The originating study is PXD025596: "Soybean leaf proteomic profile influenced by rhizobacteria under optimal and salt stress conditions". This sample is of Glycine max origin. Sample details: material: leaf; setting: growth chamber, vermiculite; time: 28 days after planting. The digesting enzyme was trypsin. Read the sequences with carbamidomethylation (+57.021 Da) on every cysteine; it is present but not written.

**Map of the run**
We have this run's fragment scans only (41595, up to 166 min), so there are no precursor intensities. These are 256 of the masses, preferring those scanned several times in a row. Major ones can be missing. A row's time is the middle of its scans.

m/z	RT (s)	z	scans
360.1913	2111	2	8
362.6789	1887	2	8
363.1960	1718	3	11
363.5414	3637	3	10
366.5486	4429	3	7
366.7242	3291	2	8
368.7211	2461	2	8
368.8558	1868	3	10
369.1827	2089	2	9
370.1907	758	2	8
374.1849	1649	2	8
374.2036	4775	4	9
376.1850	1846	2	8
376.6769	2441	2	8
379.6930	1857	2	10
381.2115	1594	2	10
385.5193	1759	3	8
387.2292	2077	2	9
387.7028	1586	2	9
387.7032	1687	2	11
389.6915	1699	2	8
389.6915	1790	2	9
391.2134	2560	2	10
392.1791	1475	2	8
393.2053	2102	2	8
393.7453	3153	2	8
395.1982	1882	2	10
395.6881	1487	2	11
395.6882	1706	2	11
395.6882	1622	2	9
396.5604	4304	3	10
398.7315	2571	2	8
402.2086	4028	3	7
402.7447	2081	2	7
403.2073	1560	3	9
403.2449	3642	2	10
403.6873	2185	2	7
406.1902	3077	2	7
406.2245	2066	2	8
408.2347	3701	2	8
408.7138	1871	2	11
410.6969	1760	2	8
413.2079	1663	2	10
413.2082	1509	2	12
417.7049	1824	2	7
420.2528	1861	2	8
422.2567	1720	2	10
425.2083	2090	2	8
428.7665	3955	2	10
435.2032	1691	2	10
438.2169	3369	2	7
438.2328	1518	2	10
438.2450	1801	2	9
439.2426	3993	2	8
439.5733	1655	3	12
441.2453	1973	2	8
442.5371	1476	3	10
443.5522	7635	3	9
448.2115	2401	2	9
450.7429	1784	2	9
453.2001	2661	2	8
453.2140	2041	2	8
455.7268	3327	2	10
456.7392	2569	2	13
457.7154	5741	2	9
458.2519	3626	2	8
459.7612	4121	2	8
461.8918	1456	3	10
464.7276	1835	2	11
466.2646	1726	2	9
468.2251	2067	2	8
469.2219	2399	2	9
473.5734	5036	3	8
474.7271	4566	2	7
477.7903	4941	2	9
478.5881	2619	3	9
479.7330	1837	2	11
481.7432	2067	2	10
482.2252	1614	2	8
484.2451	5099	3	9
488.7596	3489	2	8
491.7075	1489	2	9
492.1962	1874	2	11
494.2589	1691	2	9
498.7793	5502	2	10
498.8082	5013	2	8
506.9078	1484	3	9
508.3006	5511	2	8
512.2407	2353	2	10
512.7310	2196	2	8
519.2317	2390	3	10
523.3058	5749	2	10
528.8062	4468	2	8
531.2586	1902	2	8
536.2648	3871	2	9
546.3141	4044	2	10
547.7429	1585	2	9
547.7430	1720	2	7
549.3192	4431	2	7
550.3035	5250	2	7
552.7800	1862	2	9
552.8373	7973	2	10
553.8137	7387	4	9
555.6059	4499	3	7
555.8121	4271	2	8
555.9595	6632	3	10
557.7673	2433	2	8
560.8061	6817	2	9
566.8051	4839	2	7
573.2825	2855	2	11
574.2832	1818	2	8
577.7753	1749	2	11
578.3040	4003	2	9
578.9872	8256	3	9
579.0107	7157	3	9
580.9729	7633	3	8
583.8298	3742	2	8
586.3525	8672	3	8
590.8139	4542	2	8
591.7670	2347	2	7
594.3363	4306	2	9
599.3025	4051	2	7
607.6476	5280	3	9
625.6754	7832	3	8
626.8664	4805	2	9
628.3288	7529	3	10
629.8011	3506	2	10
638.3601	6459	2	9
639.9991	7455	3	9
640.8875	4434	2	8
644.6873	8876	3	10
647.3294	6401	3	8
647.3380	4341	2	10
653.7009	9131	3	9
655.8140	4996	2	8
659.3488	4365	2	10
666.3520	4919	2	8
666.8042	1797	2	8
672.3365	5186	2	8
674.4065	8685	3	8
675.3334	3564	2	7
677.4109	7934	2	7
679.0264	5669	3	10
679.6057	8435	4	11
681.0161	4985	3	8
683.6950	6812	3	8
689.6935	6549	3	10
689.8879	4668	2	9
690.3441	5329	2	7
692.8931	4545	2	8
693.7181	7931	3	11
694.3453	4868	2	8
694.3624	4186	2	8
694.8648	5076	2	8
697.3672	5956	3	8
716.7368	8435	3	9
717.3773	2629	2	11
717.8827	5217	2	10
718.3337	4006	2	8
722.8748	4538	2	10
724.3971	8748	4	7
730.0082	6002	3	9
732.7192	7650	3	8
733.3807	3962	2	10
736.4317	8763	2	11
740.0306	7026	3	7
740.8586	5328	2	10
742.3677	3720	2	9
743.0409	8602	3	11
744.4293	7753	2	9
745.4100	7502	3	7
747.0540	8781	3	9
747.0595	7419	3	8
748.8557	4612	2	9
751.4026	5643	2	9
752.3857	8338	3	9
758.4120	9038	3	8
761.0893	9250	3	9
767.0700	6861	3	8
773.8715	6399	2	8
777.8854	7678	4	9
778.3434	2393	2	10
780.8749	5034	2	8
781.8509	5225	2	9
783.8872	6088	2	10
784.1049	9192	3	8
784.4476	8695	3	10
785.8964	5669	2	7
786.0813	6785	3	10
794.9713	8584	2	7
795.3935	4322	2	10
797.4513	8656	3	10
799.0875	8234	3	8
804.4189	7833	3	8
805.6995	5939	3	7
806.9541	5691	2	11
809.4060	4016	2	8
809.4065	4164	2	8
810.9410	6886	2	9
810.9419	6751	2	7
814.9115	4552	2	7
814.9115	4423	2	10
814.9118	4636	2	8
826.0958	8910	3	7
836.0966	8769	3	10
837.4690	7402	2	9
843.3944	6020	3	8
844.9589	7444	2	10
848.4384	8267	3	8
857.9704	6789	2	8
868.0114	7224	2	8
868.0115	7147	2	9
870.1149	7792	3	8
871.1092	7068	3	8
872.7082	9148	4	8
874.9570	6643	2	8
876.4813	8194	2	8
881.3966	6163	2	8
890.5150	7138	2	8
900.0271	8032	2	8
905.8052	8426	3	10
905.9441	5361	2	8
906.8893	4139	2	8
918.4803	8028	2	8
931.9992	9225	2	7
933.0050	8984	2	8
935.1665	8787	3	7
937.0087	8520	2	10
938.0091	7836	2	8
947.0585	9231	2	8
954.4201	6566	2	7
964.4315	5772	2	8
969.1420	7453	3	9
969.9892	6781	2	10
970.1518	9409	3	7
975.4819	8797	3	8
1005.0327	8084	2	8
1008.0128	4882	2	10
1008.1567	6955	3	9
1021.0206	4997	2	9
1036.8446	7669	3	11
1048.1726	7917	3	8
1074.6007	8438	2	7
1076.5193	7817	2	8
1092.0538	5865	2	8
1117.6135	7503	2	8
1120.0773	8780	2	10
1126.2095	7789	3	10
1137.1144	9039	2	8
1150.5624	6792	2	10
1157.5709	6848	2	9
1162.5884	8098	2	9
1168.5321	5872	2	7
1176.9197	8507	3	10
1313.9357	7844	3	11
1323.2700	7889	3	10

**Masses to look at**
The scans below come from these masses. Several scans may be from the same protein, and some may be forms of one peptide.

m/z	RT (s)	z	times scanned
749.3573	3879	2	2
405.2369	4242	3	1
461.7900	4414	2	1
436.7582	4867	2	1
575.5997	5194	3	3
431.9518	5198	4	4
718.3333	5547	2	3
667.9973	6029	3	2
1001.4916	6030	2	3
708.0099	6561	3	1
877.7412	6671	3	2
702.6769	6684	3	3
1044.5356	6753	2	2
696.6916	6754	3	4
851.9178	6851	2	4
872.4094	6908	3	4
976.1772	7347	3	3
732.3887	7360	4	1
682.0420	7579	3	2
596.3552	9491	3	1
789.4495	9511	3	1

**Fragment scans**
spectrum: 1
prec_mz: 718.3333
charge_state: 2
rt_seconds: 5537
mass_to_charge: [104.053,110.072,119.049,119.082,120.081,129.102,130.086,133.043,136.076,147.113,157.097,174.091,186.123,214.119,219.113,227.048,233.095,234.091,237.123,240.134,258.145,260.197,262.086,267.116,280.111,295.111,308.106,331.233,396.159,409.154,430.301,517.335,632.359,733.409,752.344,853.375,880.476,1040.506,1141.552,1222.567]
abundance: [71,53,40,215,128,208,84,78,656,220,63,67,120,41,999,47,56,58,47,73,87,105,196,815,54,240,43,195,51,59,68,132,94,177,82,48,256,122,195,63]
What each peak is:
147.113: y1
260.197: y2
331.233: y3
430.301: y4
517.335: y5
632.359: y6
733.409: y7
880.476: y8
1040.506: y9
1141.552: y10
295.111: b2
396.159: b3
129.102: y1-H2O
130.086: y1-NH3
267.116: a2
233.095: MT internal
234.091: TC-CO internal
240.134: SVA-H2O internal
258.145: SVA internal
262.086: TC internal
280.111: CF-CO internal
308.106: CF internal
409.154: TCF internal
104.053: imm. M
120.081: imm. F
133.043: imm. C(cam)
136.076: imm. Y
Peptide candidates:
* YMTCFTDSVALK	99%
From: Inositol methyltransferase (LOC100812768, G9I8U0)

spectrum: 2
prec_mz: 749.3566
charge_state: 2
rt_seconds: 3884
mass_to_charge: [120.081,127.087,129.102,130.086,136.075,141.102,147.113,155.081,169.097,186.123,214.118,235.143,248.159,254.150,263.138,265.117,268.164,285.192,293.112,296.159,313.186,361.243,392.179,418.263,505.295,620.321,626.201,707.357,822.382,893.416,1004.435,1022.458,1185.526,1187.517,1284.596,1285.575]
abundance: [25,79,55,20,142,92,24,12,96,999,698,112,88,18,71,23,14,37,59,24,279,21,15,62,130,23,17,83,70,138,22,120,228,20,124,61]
What each peak is:
147.113: y1
248.159: y2
361.243: y3
418.263: y4
505.295: y5
620.321: y6
707.357: y7
822.382: y8
893.416: y9
1022.458: y10
1185.526: y11
1284.596: y12
214.118: b2
313.186: b3
129.102: y1-H2O
130.086: y1-NH3
296.159: b3-NH3
186.123: a2
285.192: a3
235.143: VY-CO internal
263.138: VY internal
265.117: YE-CO internal
293.112: YE internal
392.179: VYE internal
136.075: imm. Y
Peptide candidates:
* NVVYEADSDSGLTK	99%
From: Fe-S metabolism associated domain-containing protein (LOC100779254, I1KI20)

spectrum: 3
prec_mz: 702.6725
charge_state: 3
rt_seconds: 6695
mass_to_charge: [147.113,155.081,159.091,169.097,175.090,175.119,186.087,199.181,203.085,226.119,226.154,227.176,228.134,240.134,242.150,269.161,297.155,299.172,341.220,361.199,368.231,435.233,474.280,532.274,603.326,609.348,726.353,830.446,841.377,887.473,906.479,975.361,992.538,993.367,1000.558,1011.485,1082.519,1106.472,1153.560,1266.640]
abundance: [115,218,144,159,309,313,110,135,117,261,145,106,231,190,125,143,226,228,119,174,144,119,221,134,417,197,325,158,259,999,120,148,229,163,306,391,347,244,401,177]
What each peak is:
175.119: y1
361.199: y2
474.280: y3
603.326: y4
830.446: y6
887.473: y7
1000.558: y8
1106.472: b10
435.233: y7-H2O²⁺
975.361: b9-H2O
299.172: LGQ internal
159.091: imm. W
Peptide candidates:
* GMSKEEEDSLLGQVEIWR	90%
From: a variant or close relative of Inositol methyltransferase (LOC100812768, G9I8U0)
Looks chimeric with: AMGPAAVQLLAAGLDGHADQAK, charge 3, m/z 702.37; its peaks: y1 147.113, b2 203.085, y5 532.274, y7 726.353, y8 841.377, y10 1011.485, y11 1082.519, y12 1153.560, y13 1266.640

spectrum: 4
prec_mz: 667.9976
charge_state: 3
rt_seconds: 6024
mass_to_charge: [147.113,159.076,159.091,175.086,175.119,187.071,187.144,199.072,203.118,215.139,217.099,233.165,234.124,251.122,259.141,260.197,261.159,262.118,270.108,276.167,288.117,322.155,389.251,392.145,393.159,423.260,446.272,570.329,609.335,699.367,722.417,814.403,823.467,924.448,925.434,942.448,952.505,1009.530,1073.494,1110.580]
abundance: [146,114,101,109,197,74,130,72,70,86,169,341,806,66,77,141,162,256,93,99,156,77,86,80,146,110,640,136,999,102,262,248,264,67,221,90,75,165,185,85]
What each peak is:
175.119: y1
276.167: y2
389.251: y3
446.272: y4
609.335: y5
722.417: y6
823.467: y7
952.505: y8
1009.530: y9
1110.580: y10
261.159: b2
259.141: y2-NH3
233.165: a2
159.076: SA internal
187.071: GE internal
187.144: TL-CO internal
215.139: TL internal
270.108: SAE-H2O internal
288.117: SAE internal
Peptide candidates:
* IFSAEQSETGETLYGLTR	99%
From: a variant or close relative of Inositol methyltransferase (LOC100812768, G9I8U0)
Looks chimeric with: NFMQNEFYLK, charge 2, m/z 667.32; its peaks: y1 147.113, y2 260.197, b2 262.118, b3 393.159, y3 423.260, y4 570.329, y5 699.367

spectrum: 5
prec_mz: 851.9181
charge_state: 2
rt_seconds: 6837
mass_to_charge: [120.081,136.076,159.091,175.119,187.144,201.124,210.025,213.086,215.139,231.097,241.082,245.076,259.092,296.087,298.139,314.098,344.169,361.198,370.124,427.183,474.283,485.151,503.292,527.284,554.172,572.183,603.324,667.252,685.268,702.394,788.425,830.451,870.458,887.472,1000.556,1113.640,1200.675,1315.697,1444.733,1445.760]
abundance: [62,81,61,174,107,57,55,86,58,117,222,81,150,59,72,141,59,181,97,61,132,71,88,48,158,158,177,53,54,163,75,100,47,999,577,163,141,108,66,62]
Compared with scan 3, this peptide measures about 403.17 Da lighter. Shared peaks include that scan's y1, y2, y3, y4, y6, y7 and y8.
What each peak is:
175.119: y1
361.198: y2
474.283: y3
603.324: y4
702.394: y5
830.451: y6
887.472: y7
1000.556: y8
1113.640: y9
1200.675: y10
1315.697: y11
1444.733: y12
259.092: b2
344.169: y2-NH3
241.082: b2-H2O
370.124: b3-H2O
485.151: b4-H2O
572.183: b5-H2O
685.268: b6-H2O
231.097: a2
201.124: SL internal
245.076: ED internal
159.091: imm. W
Peptide candidates:
* EEEDSLLGQVEIWR	99%
From: Inositol methyltransferase (LOC100812768, G9I8U0)

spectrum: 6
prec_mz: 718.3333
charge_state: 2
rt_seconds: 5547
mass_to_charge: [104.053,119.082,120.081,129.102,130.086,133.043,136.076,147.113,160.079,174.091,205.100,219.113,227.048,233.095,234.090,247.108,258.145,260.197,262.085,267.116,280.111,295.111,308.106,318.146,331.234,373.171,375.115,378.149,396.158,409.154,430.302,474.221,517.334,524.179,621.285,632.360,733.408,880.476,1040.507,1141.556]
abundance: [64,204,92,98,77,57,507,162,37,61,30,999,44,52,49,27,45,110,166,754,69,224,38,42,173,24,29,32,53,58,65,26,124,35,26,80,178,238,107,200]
The same precursor as scan 1 and at about the same time. Recurring here: that scan's y3, y4, y5, y6, y7, y8, y9 and y10.
What each peak is:
147.113: y1
260.197: y2
331.234: y3
430.302: y4
517.334: y5
632.360: y6
733.408: y7
880.476: y8
1040.507: y9
1141.556: y10
295.111: b2
396.158: b3
129.102: y1-H2O
130.086: y1-NH3
378.149: b3-H2O
267.116: a2
205.100: MT-CO internal
233.095: MT internal
234.090: TC-CO internal
258.145: SVA internal
262.085: TC internal
280.111: CF-CO internal
308.106: CF internal
373.171: DSVA internal
409.154: TCF internal
524.179: CFTD internal
104.053: imm. M
120.081: imm. F
133.043: imm. C(cam)
136.076: imm. Y
Peptide candidates:
* YMTCFTDSVALK	99%
From: Inositol methyltransferase (LOC100812768, G9I8U0)

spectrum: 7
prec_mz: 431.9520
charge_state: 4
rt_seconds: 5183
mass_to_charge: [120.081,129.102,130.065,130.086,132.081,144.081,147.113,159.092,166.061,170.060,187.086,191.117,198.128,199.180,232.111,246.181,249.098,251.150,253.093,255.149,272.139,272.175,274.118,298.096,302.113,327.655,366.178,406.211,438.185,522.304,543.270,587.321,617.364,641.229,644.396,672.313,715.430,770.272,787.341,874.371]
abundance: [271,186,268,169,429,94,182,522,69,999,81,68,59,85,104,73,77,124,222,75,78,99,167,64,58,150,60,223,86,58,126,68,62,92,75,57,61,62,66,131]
What each peak is:
147.113: y1
246.181: y2
406.211: y3
543.270: y4
272.139: y4²⁺
672.313: y5
787.341: y6
874.371: y7
438.185: y10³⁺
129.102: y1-H2O
130.086: y1-NH3
327.655: y5-H2O²⁺
272.175: a2
366.178: LHD internal
159.092: imm. W
Peptide candidates:
* WILHDWSDEHCVK	99%
From: a variant or close relative of Inositol methyltransferase (LOC100812768, G9I8U0)

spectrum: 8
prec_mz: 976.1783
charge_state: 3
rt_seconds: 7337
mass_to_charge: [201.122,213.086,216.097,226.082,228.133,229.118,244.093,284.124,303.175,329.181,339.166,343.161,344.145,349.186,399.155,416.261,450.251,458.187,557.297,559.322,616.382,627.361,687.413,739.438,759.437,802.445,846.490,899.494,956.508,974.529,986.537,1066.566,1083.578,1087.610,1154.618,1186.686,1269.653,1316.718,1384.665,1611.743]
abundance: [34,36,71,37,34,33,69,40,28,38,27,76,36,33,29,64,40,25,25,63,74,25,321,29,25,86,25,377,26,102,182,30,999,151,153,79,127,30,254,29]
What each peak is:
303.175: y2
416.261: y3
616.382: y5
687.413: y6
802.445: y7
899.494: y8
450.251: y8²⁺
986.537: y9
1083.578: y10
1154.618: y11
1269.653: y12
1384.665: y13
349.186: b3
559.322: b5
759.437: b7
974.529: b9
1087.610: b10
1186.686: b11
1066.566: y10-NH3
956.508: b9-H2O
201.122: LS internal
213.086: PD internal
216.097: SQ internal
226.082: EN-H2O internal
228.133: NI internal
229.118: VE internal
244.093: EN internal
284.124: DAP internal
329.181: LSQ internal
343.161: VEN internal
344.145: IDD internal
458.187: NIDD internal
Peptide candidates:
* YGKPLSLSQIVENIDDAPSPDASLLQR	99%
From: a variant or close relative of Inositol methyltransferase (LOC100812768, G9I8U0)

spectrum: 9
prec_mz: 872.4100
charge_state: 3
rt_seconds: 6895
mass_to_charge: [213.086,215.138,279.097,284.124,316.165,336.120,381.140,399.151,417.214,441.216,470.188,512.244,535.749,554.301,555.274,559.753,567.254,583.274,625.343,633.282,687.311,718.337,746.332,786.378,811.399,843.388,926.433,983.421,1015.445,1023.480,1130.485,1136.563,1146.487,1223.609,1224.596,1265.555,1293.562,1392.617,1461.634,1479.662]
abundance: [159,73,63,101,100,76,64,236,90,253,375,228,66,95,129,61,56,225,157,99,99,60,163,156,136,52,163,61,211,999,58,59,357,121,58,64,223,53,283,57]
What each peak is:
441.216: y3
554.301: y4
625.343: y5
811.399: y7
926.433: y8
1023.480: y9
512.244: y9²⁺
1136.563: y10
1223.609: y11
279.097: b2
336.120: b3
687.311: b6
786.378: b7
843.388: b8
1015.445: b10
1146.487: b11
1293.562: b12
1392.617: b13
1479.662: b14
1461.634: b14-H2O
1265.555: a12
213.086: PD internal
215.138: IT internal
284.124: PDA internal
399.151: PDAD internal
470.188: PDADA internal
583.274: PDADAI internal
Peptide candidates:
* YDGITHVGGDMFVSIPDADAIYMK	99%
From: a variant or close relative of Inositol methyltransferase (LOC100812768, G9I8U0)

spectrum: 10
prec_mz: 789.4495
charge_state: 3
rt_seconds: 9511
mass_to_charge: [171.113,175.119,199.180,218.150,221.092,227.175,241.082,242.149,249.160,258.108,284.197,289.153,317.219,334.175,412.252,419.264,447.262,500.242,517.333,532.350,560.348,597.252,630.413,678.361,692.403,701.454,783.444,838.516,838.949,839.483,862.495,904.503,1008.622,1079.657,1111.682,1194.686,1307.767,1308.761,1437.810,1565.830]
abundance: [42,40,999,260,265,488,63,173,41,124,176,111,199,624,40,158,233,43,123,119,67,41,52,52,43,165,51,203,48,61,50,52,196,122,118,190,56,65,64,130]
What each peak is:
218.150: y2
317.219: y3
517.333: y5
630.413: y6
701.454: y7
838.516: y8
1008.622: y10
1079.657: y11
1194.686: y12
1307.767: y13
1565.830: y15
227.175: b2
447.262: b4
560.348: b5
838.949: y16-NH3²⁺
199.180: a2
419.264: a4
532.350: a5
171.113: GL internal
221.092: YG internal
242.149: LQ internal
258.108: QE internal
284.197: GLL internal
334.175: IYG internal
412.252: GLLQ internal
1308.761: y13 iso1
Peptide candidates:
* LIYGLLQEELDAGLHALSIVAK	99%
From: Fe-S metabolism associated domain-containing protein (LOC100779254, I1KI20)

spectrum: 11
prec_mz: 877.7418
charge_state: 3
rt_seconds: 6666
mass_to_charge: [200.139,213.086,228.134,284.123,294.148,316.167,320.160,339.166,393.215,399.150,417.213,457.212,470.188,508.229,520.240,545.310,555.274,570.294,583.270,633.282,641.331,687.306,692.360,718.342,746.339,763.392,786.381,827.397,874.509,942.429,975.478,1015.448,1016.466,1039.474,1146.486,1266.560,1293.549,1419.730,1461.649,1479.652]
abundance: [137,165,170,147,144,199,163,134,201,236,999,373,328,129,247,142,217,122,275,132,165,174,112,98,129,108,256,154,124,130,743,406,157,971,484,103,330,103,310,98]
Compared with scan 9, the neutral mass is about 16.00 Da heavier. Shared peaks include scan 9's b6, b7, b10, b11, b12 and b14. Shifted by that mass: that scan's y3 to 457.212, y4 to 570.294, y5 to 641.331, y7 to 827.397, y8 to 942.429.
What each peak is:
294.148: y2
457.212: y3
570.294: y4
641.331: y5
827.397: y7
942.429: y8
1039.474: y9
520.240: y9²⁺
687.306: b6
786.381: b7
1015.448: b10
508.229: b10²⁺
1146.486: b11
1293.549: b12
1479.652: b14
393.215: y3-CH4SO
692.360: y6-CH4SO
763.392: y7-CH4SO
975.478: y9-CH4SO
1461.649: b14-H2O
213.086: PD internal
284.123: PDA internal
399.150: PDAD internal
470.188: PDADA internal
583.270: PDADAI internal
Peptide candidates:
* YDGITHVGGDMFVSIPDADAIYM(+15.99)K	99%
From: a variant or close relative of Inositol methyltransferase (LOC100812768, G9I8U0)

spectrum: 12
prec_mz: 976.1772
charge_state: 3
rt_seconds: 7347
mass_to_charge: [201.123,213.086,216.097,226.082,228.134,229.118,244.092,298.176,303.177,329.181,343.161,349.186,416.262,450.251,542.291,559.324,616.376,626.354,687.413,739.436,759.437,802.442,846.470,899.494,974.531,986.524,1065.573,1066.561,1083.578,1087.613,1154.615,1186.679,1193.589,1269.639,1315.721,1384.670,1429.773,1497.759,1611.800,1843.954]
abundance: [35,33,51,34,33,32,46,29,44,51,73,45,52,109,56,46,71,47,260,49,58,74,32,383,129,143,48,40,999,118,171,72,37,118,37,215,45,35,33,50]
Same precursor as scan 8 and at about the same time. The peaks in common include scan 8's y7, y8, y8²⁺, y9, y10, y11, y12 and y13.
What each peak is:
303.177: y2
416.262: y3
616.376: y5
687.413: y6
802.442: y7
899.494: y8
450.251: y8²⁺
986.524: y9
1083.578: y10
542.291: y10²⁺
1154.615: y11
1269.639: y12
1384.670: y13
1497.759: y14
1611.800: y15
349.186: b3
559.324: b5
759.437: b7
846.470: b8
974.531: b9
1087.613: b10
1186.679: b11
1315.721: b12
1429.773: b13
1843.954: b17
1065.573: y10-H2O
1066.561: y10-NH3
201.123: LS internal
213.086: PD internal
216.097: SQ internal
226.082: EN-H2O internal
228.134: NI internal
229.118: VE internal
244.092: EN internal
298.176: PLS internal
329.181: LSQ internal
343.161: VEN internal
626.354: PLSLSQ internal
Peptide candidates:
* YGKPLSLSQIVENIDDAPSPDASLLQR	99%
From: a variant or close relative of Inositol methyltransferase (LOC100812768, G9I8U0)

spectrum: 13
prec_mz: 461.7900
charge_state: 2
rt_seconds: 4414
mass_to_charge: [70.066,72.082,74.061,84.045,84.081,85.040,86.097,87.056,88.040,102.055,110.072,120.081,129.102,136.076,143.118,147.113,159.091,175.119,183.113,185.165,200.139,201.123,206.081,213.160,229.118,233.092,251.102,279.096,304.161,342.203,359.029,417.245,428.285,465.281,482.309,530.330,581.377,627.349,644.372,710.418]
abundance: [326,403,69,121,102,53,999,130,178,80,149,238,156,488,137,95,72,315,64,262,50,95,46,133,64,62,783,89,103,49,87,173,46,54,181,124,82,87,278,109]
What each peak is:
175.119: y1
482.309: y4
581.377: y5
710.418: y6
213.160: b2
342.203: b3
465.281: y4-NH3
185.165: a2
201.123: VE-CO internal
229.118: VE internal
70.066: imm. P
72.082: imm. V
84.045: imm. E-H2O
86.097: imm. L/I
102.055: imm. E
Peptide candidates:
* IVEVPPIR	98%
From: Uncharacterized protein (GLYMA_13G367000, A0A0R0HBQ2)

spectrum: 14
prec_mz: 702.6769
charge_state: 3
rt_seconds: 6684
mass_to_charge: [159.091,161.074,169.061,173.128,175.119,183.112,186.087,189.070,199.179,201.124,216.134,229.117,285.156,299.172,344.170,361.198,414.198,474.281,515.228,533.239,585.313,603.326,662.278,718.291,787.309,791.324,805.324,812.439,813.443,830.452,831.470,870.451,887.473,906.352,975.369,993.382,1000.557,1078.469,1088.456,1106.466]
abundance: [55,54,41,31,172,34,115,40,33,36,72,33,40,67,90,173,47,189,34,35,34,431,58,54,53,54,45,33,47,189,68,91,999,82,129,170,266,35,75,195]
The same precursor as scan 3 and at about the same time. The peaks in common include scan 3's b10, y1, y2, y3, y4, y6, y7 and y8.
What each peak is:
175.119: y1
361.198: y2
474.281: y3
603.326: y4
830.452: y6
887.473: y7
1000.557: y8
189.070: b2
533.239: b5
662.278: b6
791.324: b7
906.352: b8
993.382: b9
1106.466: b10
344.170: y2-NH3
585.313: y4-H2O
812.439: y6-H2O
870.451: y7-NH3
515.228: b5-H2O
975.369: b9-H2O
1088.456: b10-H2O
161.074: a2
1078.469: a10
173.128: SL-CO internal
183.112: SL-H2O internal
186.087: GQ internal
201.124: SL internal
216.134: SK internal
229.117: VE internal
285.156: GQV internal
299.172: LGQ internal
414.198: GQVE internal
159.091: imm. W
Peptide candidates:
* GMSKEEEDSLLGQVEIWR	99%
From: a variant or close relative of Inositol methyltransferase (LOC100812768, G9I8U0)

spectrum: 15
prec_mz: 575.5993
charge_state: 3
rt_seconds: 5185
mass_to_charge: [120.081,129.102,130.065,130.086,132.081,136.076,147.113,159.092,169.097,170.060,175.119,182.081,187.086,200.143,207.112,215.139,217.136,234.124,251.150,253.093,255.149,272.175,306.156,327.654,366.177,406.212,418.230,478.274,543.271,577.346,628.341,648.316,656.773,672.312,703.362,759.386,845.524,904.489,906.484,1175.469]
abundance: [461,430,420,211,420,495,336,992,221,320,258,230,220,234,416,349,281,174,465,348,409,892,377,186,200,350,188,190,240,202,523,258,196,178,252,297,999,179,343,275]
The same neutral mass as scan 7, in a different charge state and at about the same time. Recurring here: that scan's y1, y3, y4 and y5.
What each peak is:
147.113: y1
406.212: y3
543.271: y4
672.312: y5
1175.469: y9
656.773: y10²⁺
129.102: y1-H2O
130.086: y1-NH3
327.654: y5-H2O²⁺
272.175: a2
366.177: LHD internal
159.092: imm. W
Peptide candidates:
* WILHDWSDEHCVK	99%
From: a variant or close relative of Inositol methyltransferase (LOC100812768, G9I8U0)

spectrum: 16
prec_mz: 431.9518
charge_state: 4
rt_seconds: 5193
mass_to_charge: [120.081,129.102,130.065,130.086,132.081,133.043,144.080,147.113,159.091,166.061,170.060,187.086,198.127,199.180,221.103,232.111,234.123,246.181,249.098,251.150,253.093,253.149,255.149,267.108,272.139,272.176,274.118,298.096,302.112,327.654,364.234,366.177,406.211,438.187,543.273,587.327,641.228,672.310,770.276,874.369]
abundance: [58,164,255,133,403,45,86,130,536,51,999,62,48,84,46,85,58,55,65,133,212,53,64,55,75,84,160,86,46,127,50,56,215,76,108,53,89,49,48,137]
The same precursor as scan 7 and at about the same time. The peaks in common include that scan's y1, y2, y3, y4, y4²⁺, y5, y7 and y10³⁺.
What each peak is:
147.113: y1
246.181: y2
406.211: y3
543.273: y4
272.139: y4²⁺
672.310: y5
874.369: y7
438.187: y10³⁺
129.102: y1-H2O
130.086: y1-NH3
327.654: y5-H2O²⁺
272.176: a2
364.234: ILH internal
366.177: LHD internal
133.043: imm. C(cam)
159.091: imm. W
Peptide candidates:
* WILHDWSDEHCVK	99%
From: a variant or close relative of Inositol methyltransferase (LOC100812768, G9I8U0)

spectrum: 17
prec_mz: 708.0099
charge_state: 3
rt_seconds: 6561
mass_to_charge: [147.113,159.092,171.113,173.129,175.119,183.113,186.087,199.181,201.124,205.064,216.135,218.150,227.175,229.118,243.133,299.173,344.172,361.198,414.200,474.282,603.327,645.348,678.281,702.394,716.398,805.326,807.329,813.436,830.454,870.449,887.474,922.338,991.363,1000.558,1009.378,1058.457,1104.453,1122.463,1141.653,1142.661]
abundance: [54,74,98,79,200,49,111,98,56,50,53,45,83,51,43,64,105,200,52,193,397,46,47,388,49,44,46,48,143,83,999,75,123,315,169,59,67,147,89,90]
Relative to scan 14, this peptide measures about 16.00 Da heavier. Recurring here: that scan's y1, y2, y3, y4, y6, y7 and y8. Shifted by that mass: that scan's b2 to 205.064, b6 to 678.281, b8 to 922.338, b9 to 1009.378, b10 to 1122.463.
What each peak is:
175.119: y1
361.198: y2
474.282: y3
603.327: y4
702.394: y5
830.454: y6
887.474: y7
1000.558: y8
205.064: b2
678.281: b6
922.338: b8
1009.378: b9
1122.463: b10
344.172: y2-NH3
870.449: y7-NH3
991.363: b9-H2O
1104.453: b10-H2O
171.113: LG internal
173.129: SL-CO internal
183.113: SL-H2O internal
186.087: GQ internal
199.181: LL-CO internal
201.124: SL internal
216.135: SK internal
227.175: LL internal
229.118: VE internal
243.133: EI internal
299.173: LGQ internal
414.200: GQVE internal
159.092: imm. W
Peptide candidates:
* GM(+15.99)SKEEEDSLLGQVEIWR	99%
From: a variant or close relative of Inositol methyltransferase (LOC100812768, G9I8U0)

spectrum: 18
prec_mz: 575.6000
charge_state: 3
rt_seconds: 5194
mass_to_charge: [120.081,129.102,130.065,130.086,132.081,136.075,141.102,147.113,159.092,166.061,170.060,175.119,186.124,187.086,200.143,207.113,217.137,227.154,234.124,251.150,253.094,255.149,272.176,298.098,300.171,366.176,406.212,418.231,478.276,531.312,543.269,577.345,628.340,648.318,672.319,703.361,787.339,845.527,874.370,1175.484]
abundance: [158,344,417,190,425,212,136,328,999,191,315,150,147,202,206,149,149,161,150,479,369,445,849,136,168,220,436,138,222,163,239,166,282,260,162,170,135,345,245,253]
Same neutral mass as scan 16, in a different charge state and at about the same time. Shared peaks include scan 16's y1, y3, y4, y5 and y7.
What each peak is:
147.113: y1
406.212: y3
543.269: y4
672.319: y5
787.339: y6
874.370: y7
1175.484: y9
300.171: b2
129.102: y1-H2O
130.086: y1-NH3
272.176: a2
366.176: LHD internal
159.092: imm. W
Peptide candidates:
* WILHDWSDEHCVK	99%
From: a variant or close relative of Inositol methyltransferase (LOC100812768, G9I8U0)

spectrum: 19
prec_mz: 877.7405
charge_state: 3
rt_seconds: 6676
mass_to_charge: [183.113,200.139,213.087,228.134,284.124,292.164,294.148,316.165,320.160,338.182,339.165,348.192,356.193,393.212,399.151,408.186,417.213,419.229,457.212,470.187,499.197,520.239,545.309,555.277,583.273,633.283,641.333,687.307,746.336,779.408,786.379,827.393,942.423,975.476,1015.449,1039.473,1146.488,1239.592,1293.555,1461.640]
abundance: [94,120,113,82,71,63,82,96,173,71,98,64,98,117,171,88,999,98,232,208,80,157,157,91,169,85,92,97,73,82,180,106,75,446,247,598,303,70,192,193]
The same precursor as scan 11 and at about the same time. The peaks in common include scan 11's b12, y2, y3, y5, y7, y8, y9 and y9²⁺.
What each peak is:
294.148: y2
457.212: y3
641.333: y5
827.393: y7
942.423: y8
1039.473: y9
520.239: y9²⁺
1239.592: y11
687.307: b6
786.379: b7
1015.449: b10
1146.488: b11
1293.555: b12
393.212: y3-CH4SO
975.476: y9-CH4SO
1461.640: b14-H2O
284.124: PDA internal
338.182: THV internal
348.192: AIY internal
399.151: PDAD internal
470.187: PDADA internal
583.273: PDADAI internal
Peptide candidates:
* YDGITHVGGDMFVSIPDADAIYM(+15.99)K	99%
From: a variant or close relative of Inositol methyltransferase (LOC100812768, G9I8U0)
Looks chimeric with: QVQCISFIAYKPPGF, charge 2, m/z 877.95; its peaks: b2 228.134, y3 320.160, b3 356.193, y4 417.213, y5 545.309, y7 779.408

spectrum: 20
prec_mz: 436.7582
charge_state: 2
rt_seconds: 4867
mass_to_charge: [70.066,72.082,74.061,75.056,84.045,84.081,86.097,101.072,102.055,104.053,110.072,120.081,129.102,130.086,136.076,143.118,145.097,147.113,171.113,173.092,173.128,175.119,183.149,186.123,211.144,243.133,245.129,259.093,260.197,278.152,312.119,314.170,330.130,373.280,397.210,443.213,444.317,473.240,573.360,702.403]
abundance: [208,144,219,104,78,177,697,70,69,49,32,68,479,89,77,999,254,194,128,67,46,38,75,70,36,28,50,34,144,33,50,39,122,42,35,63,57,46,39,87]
What each peak is:
147.113: y1
260.197: y2
373.280: y3
444.317: y4
573.360: y5
702.403: y6
171.113: b2
129.102: y1-H2O
130.086: y1-NH3
143.118: a2
243.133: IE internal
259.093: EE internal
312.119: EEA-H2O internal
314.170: EAL internal
330.130: EEA internal
443.213: IEEA internal
84.045: imm. E-H2O
84.081: imm. K-NH3
86.097: imm. L/I
102.055: imm. E
Peptide candidates:
* GIEEALLK	90%
* GLEEAIIK	5%
From: Uncharacterized protein (GLYMA_13G367000, A0A0R0HBQ2)

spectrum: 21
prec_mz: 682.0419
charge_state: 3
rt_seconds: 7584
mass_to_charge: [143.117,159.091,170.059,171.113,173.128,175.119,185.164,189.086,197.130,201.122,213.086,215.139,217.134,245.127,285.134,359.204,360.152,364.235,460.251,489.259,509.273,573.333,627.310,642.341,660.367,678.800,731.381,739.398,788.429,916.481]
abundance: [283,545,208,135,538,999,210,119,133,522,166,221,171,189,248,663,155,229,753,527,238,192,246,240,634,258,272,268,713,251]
What each peak is:
175.119: y1
359.204: y3
460.251: y4
573.333: y5
660.367: y6
788.429: y7
916.481: y8
201.122: b2
245.127: y2-NH3
173.128: a2
143.117: LG-CO internal
171.113: LG internal
197.130: TL-H2O internal
213.086: PD internal
215.139: TL internal
360.152: PDF internal
Peptide candidates:
* VTPDFATLLGLQQSLTPSR	90%
From: Fe-S metabolism associated domain-containing protein (LOC100779254, I1KI20)

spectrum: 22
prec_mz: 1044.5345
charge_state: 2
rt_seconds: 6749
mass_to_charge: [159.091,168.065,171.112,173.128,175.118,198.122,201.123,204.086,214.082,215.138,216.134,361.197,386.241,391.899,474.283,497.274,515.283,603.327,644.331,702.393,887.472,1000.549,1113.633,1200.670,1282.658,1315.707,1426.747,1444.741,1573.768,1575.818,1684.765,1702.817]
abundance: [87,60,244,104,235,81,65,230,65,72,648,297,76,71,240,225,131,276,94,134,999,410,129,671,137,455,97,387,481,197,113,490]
Compared with scan 5, the neutral mass is about 385.23 Da heavier. Recurring here: scan 5's y4, y5, y7, y8, y9, y10, y11 and y12. Moved by the same mass: that scan's b2 to 644.331 (b6 here).
What each peak is:
175.118: y1
361.197: y2
474.283: y3
603.327: y4
702.393: y5
887.472: y7
1000.549: y8
1113.633: y9
1200.670: y10
1315.707: y11
1444.741: y12
1573.768: y13
1702.817: y14
171.112: b2
386.241: b4
515.283: b5
644.331: b6
1426.747: y12-H2O
497.274: b5-H2O
173.128: LS-CO internal
198.122: SK-H2O internal
201.123: LS internal
216.134: SK internal
159.091: imm. W
Peptide candidates:
* GLSKEEEDSLLGQVEIWR	99%
From: Inositol methyltransferase (LOC100812768, G9I8U0)

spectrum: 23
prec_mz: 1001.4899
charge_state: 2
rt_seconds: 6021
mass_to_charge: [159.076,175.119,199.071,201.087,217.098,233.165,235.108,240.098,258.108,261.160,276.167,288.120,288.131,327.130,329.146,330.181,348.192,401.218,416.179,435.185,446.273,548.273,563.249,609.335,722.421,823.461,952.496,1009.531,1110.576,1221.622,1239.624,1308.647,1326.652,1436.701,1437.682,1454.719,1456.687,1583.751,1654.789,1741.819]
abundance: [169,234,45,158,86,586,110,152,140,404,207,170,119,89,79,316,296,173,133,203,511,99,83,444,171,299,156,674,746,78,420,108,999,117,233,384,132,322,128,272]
The same neutral mass as scan 4, in a different charge state and at about the same time. Shared peaks include that scan's y1, y2, y4, y5, y6, y7, y9 and y10.
What each peak is:
175.119: y1
276.167: y2
446.273: y4
609.335: y5
722.421: y6
823.461: y7
1009.531: y9
1110.576: y10
1239.624: y11
1326.652: y12
1454.719: y13
1583.751: y14
1654.789: y15
1741.819: y16
261.160: b2
348.192: b3
548.273: b5
1221.622: y11-H2O
1308.647: y12-H2O
1436.701: y13-H2O
1437.682: y13-NH3
330.181: b3-H2O
401.218: b4-H2O
233.165: a2
159.076: SA internal
201.087: AE internal
217.098: FS-H2O internal
235.108: FS internal
240.098: EQ-H2O internal
258.108: EQ internal
288.120: SAE internal
329.146: AEQ internal
416.179: SAEQ internal
435.185: FSAE internal
Peptide candidates:
* IFSAEQSETGETLYGLTR	99%
From: a variant or close relative of Inositol methyltransferase (LOC100812768, G9I8U0)

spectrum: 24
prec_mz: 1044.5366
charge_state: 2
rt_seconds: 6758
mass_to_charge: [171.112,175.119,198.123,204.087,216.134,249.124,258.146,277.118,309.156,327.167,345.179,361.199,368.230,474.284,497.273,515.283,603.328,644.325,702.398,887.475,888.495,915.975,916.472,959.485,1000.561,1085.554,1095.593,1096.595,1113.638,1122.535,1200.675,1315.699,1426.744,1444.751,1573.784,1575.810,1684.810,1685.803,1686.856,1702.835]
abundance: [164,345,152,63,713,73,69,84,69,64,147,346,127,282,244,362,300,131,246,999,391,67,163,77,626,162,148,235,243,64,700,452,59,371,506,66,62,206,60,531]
The same precursor as scan 22 and at about the same time. Recurring here: scan 22's y7, y8, y9, y10, y11, y12, y13 and y14.
What each peak is:
175.119: y1
361.199: y2
474.284: y3
603.328: y4
702.398: y5
887.475: y7
1000.561: y8
1113.638: y9
1200.675: y10
1315.699: y11
1444.751: y12
1573.784: y13
1702.835: y14
915.975: y15²⁺
959.485: y16²⁺
171.112: b2
258.146: b3
515.283: b5
644.325: b6
1426.744: y12-H2O
1684.810: y14-H2O
1685.803: y14-NH3
368.230: b4-H2O
497.273: b5-H2O
198.123: SK-H2O internal
216.134: SK internal
327.167: SKE-H2O internal
345.179: SKE internal
Peptide candidates:
* GLSKEEEDSLLGQVEIWR	99%
From: Inositol methyltransferase (LOC100812768, G9I8U0)

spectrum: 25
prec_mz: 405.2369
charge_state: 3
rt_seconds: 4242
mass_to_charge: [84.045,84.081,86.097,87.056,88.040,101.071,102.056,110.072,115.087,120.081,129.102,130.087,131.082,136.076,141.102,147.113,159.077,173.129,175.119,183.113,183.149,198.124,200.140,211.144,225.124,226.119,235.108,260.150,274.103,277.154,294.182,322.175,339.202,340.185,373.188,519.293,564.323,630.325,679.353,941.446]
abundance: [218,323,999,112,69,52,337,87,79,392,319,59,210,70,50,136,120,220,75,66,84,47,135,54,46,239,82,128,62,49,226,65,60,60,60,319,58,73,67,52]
What each peak is:
147.113: y1
294.182: y2
519.293: y4
260.150: y4²⁺
129.102: y1-H2O
130.087: y1-NH3
277.154: y2-NH3
630.325: y5-H2O
339.202: b3-NH3
87.056: a1
200.140: a2
183.149: PL-CO internal
198.124: PQ-CO internal
211.144: PL internal
226.119: PQ internal
322.175: PLE-H2O internal
340.185: PLE internal
373.188: PQF internal
84.045: imm. E-H2O
84.081: imm. K-NH3
86.097: imm. L/I
101.071: imm. Q
102.056: imm. E
120.081: imm. F
Peptide candidates:
* NLKPLEPQFK	90%
From: Fe-S metabolism associated domain-containing protein (LOC100779254, I1KI20)

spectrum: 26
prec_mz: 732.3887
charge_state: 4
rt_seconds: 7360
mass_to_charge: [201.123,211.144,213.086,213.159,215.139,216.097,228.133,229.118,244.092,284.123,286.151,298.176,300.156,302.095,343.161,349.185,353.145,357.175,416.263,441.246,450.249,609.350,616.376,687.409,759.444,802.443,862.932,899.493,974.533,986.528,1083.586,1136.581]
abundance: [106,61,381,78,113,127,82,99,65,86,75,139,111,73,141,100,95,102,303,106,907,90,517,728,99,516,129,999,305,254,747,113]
Same neutral mass as scan 8, in a different charge state and at about the same time. Recurring here: that scan's y3, y5, y6, y7, y8, y8²⁺, y9 and y10.
What each peak is:
416.263: y3
616.376: y5
687.409: y6
802.443: y7
899.493: y8
450.249: y8²⁺
986.528: y9
1083.586: y10
349.185: b3
759.444: b7
974.533: b9
286.151: y2-NH3
441.246: y8-H2O²⁺
201.123: LS internal
211.144: PL internal
213.086: PD internal
213.159: IV internal
216.097: SQ internal
228.133: NI internal
229.118: VE internal
244.092: EN internal
284.123: DAP internal
298.176: PLS internal
343.161: VEN internal
357.175: ENI internal
Peptide candidates:
* YGKPLSLSQIVENIDDAPSPDASLLQR	90%
From: a variant or close relative of Inositol methyltransferase (LOC100812768, G9I8U0)

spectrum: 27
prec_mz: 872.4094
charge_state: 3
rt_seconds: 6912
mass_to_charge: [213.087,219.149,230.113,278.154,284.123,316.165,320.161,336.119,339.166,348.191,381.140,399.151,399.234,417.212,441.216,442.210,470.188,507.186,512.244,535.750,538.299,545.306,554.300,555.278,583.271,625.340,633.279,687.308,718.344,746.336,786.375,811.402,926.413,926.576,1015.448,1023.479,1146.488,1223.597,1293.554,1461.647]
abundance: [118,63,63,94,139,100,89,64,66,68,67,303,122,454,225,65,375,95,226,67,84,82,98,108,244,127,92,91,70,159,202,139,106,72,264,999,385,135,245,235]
Same precursor as scan 9 and at about the same time. The peaks in common include scan 9's b12, y3, y4, y5, y7, y9, y9²⁺ and y11.
What each peak is:
278.154: y2
441.216: y3
554.300: y4
625.340: y5
811.402: y7
1023.479: y9
512.244: y9²⁺
1223.597: y11
336.119: b3
687.308: b6
786.375: b7
1015.448: b10
1146.488: b11
1293.554: b12
1461.647: b14-H2O
213.087: PD internal
284.123: PDA internal
348.191: AIY internal
399.151: PDAD internal
470.188: PDADA internal
583.271: PDADAI internal
Peptide candidates:
* YDGITHVGGDMFVSIPDADAIYMK	99%
From: a variant or close relative of Inositol methyltransferase (LOC100812768, G9I8U0)

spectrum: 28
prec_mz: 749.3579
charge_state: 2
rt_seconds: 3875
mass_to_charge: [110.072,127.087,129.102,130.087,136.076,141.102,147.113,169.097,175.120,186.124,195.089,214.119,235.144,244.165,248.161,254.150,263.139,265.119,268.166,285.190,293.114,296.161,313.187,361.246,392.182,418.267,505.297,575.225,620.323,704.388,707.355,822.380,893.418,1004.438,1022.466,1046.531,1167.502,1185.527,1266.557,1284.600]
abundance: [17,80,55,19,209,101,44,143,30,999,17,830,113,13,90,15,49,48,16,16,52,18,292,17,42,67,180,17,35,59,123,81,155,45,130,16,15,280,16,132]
The same precursor as scan 2 and at about the same time. Recurring here: that scan's y5, y6, y7, y8, y9, y10, y11 and y12.
What each peak is:
147.113: y1
248.161: y2
361.246: y3
418.267: y4
505.297: y5
620.323: y6
707.355: y7
822.380: y8
893.418: y9
1022.466: y10
1185.527: y11
1284.600: y12
214.119: b2
313.187: b3
129.102: y1-H2O
130.087: y1-NH3
1004.438: y10-H2O
1167.502: y11-H2O
296.161: b3-NH3
186.124: a2
285.190: a3
235.144: VY-CO internal
263.139: VY internal
265.119: YE-CO internal
293.114: YE internal
392.182: VYE internal
136.076: imm. Y
Peptide candidates:
* NVVYEADSDSGLTK	99%
From: Fe-S metabolism associated domain-containing protein (LOC100779254, I1KI20)

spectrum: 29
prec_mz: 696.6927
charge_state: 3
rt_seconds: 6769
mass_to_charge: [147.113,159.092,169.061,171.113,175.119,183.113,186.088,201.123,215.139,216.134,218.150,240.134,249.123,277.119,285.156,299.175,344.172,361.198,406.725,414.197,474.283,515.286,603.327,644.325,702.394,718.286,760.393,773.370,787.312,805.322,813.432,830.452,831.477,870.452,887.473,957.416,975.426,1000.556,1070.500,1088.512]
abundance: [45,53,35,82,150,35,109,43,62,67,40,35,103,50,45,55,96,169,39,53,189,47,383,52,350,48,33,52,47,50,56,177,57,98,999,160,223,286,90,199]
The same neutral mass as scan 22, in a different charge state and at about the same time. Recurring here: scan 22's b6, y1, y2, y3, y4, y5, y7 and y8.
What each peak is:
175.119: y1
361.198: y2
474.283: y3
603.327: y4
702.394: y5
830.452: y6
887.473: y7
1000.556: y8
171.113: b2
515.286: b5
644.325: b6
773.370: b7
975.426: b9
1088.512: b10
344.172: y2-NH3
813.432: y6-NH3
406.725: y6-H2O²⁺
870.452: y7-NH3
240.134: b3-H2O
957.416: b9-H2O
1070.500: b10-H2O
183.113: LS-H2O internal
186.088: GQ internal
201.123: LS internal
216.134: SK internal
285.156: GQV internal
414.197: GQVE internal
159.092: imm. W
Peptide candidates:
* GLSKEEEDSLLGQVEIWR	99%
From: Inositol methyltransferase (LOC100812768, G9I8U0)

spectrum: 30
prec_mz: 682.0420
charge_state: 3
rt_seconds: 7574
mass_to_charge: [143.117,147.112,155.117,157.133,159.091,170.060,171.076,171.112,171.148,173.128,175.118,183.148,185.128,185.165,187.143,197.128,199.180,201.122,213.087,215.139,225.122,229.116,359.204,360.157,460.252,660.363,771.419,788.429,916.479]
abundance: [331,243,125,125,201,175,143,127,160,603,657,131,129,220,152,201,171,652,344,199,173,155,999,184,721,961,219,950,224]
The same precursor as scan 21 and at about the same time. Shared peaks include that scan's b2, y1, y3, y4, y6, y7 and y8.
What each peak is:
175.118: y1
359.204: y3
460.252: y4
660.363: y6
788.429: y7
916.479: y8
201.122: b2
173.128: a2
143.117: LG-CO internal
171.112: LG internal
187.143: TL-CO internal
197.128: TL-H2O internal
213.087: PD internal
215.139: TL internal
360.157: PDF internal
Peptide candidates:
* VTPDFATLLGLQQSLTPSR	90%
From: Fe-S metabolism associated domain-containing protein (LOC100779254, I1KI20)

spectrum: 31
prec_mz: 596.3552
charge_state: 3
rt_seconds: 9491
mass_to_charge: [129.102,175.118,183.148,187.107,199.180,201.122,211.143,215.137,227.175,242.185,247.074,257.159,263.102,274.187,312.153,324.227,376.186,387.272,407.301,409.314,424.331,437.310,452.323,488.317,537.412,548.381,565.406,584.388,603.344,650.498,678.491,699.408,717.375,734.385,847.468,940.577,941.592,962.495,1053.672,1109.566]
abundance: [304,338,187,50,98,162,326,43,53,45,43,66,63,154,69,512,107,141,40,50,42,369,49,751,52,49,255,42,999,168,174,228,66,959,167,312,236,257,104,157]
What each peak is:
175.118: y1
274.187: y2
387.272: y3
488.317: y4
603.344: y5
734.385: y6
847.468: y7
962.495: y8
1109.566: y9
242.185: b2
452.323: b4
565.406: b5
678.491: b6
940.577: b8
1053.672: b9
257.159: y2-NH3
548.381: b5-NH3
424.331: a4
537.412: a5
650.498: a6
183.148: LP-CO internal
199.180: IL-CO internal
211.143: LP internal
215.137: TL internal
227.175: IL internal
247.074: MD internal
263.102: FD internal
324.227: LPI internal
376.186: LFD internal
437.310: LPIL internal
699.408: PILLFD internal
Peptide candidates:
* KLPILLFDIMDTLVR	99%
From: Uncharacterized protein (GLYMA_09G252100, I1L6C3)

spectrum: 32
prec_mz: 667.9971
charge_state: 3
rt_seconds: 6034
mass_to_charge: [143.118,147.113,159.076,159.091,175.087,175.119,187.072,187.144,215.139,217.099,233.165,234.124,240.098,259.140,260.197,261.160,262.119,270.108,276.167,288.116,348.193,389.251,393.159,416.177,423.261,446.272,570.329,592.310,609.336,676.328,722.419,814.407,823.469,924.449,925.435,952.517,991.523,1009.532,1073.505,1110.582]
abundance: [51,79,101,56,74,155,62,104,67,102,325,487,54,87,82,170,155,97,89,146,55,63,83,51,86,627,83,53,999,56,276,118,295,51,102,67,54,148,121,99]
The same precursor as scan 4 and at about the same time. The peaks in common include scan 4's y3, y4, y5, y6, y7, y8, y9 and y10.
What each peak is:
175.119: y1
276.167: y2
389.251: y3
446.272: y4
609.336: y5
722.419: y6
823.469: y7
952.517: y8
1009.532: y9
1110.582: y10
261.160: b2
348.193: b3
676.328: b6
259.140: y2-NH3
592.310: y5-NH3
991.523: y9-H2O
233.165: a2
159.076: SA internal
187.072: GE internal
187.144: TL-CO internal
215.139: TL internal
270.108: SAE-H2O internal
288.116: SAE internal
416.177: SAEQ internal
Peptide candidates:
* IFSAEQSETGETLYGLTR	99%
From: a variant or close relative of Inositol methyltransferase (LOC100812768, G9I8U0)

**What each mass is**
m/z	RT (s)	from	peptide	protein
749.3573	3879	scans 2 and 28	NVVYEADSDSGLTK	Fe-S metabolism associated domain-containing protein (I1KI20)
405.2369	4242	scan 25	NLKPLEPQFK	Fe-S metabolism associated domain-containing protein (I1KI20)
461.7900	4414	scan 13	IVEVPPIR	Uncharacterized protein (A0A0R0HBQ2)
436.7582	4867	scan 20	GIEEALLK	Uncharacterized protein (A0A0R0HBQ2)
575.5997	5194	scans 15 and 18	WILHDWSDEHCVK	a variant or close relative of Inositol methyltransferase (G9I8U0)
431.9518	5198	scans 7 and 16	WILHDWSDEHCVK	a variant or close relative of Inositol methyltransferase (G9I8U0)
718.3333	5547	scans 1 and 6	YMTCFTDSVALK	Inositol methyltransferase (G9I8U0)
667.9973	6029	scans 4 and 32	IFSAEQSETGETLYGLTR	a variant or close relative of Inositol methyltransferase (G9I8U0)
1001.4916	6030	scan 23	IFSAEQSETGETLYGLTR	a variant or close relative of Inositol methyltransferase (G9I8U0)
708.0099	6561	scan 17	GM(+15.99)SKEEEDSLLGQVEIWR	a variant or close relative of Inositol methyltransferase (G9I8U0)
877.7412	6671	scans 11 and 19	YDGITHVGGDMFVSIPDADAIYM(+15.99)K	a variant or close relative of Inositol methyltransferase (G9I8U0)
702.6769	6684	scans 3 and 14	GMSKEEEDSLLGQVEIWR	a variant or close relative of Inositol methyltransferase (G9I8U0)
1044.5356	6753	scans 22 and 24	GLSKEEEDSLLGQVEIWR	Inositol methyltransferase (G9I8U0)
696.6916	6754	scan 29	GLSKEEEDSLLGQVEIWR	Inositol methyltransferase (G9I8U0)
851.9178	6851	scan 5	EEEDSLLGQVEIWR	Inositol methyltransferase (G9I8U0)
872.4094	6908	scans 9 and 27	YDGITHVGGDMFVSIPDADAIYMK	a variant or close relative of Inositol methyltransferase (G9I8U0)
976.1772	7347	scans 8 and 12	YGKPLSLSQIVENIDDAPSPDASLLQR	a variant or close relative of Inositol methyltransferase (G9I8U0)
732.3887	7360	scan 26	YGKPLSLSQIVENIDDAPSPDASLLQR	a variant or close relative of Inositol methyltransferase (G9I8U0)
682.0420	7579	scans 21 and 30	VTPDFATLLGLQQSLTPSR	Fe-S metabolism associated domain-containing protein (I1KI20)
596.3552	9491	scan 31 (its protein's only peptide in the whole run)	KLPILLFDIMDTLVR	Uncharacterized protein (I1L6C3) (rests on one peptide)
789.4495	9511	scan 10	LIYGLLQEELDAGLHALSIVAK	Fe-S metabolism associated domain-containing protein (I1KI20)

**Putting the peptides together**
- Scans 1, 3, 4, 5, 6, 7, 8, 9, 11, 12, 14, 15, 16, 17, 18, 19, 22, 23, 24, 26, 27, 29 and 32: 8 peptides of Inositol methyltransferase (LOC100812768, G9I8U0) or of its close relatives.
- Scans 2, 10, 21, 25, 28 and 30: 4 peptides of Fe-S metabolism associated domain-containing protein (LOC100779254, I1KI20). These scans cover residues 118-127, 151-164, 185-203 and 363-384 of its 391 residues.
- Scans 13 and 20: 2 peptides of Uncharacterized protein (GLYMA_13G367000, A0A0R0HBQ2). These scans cover residues 127-134 and 170-177 of its 299 residues.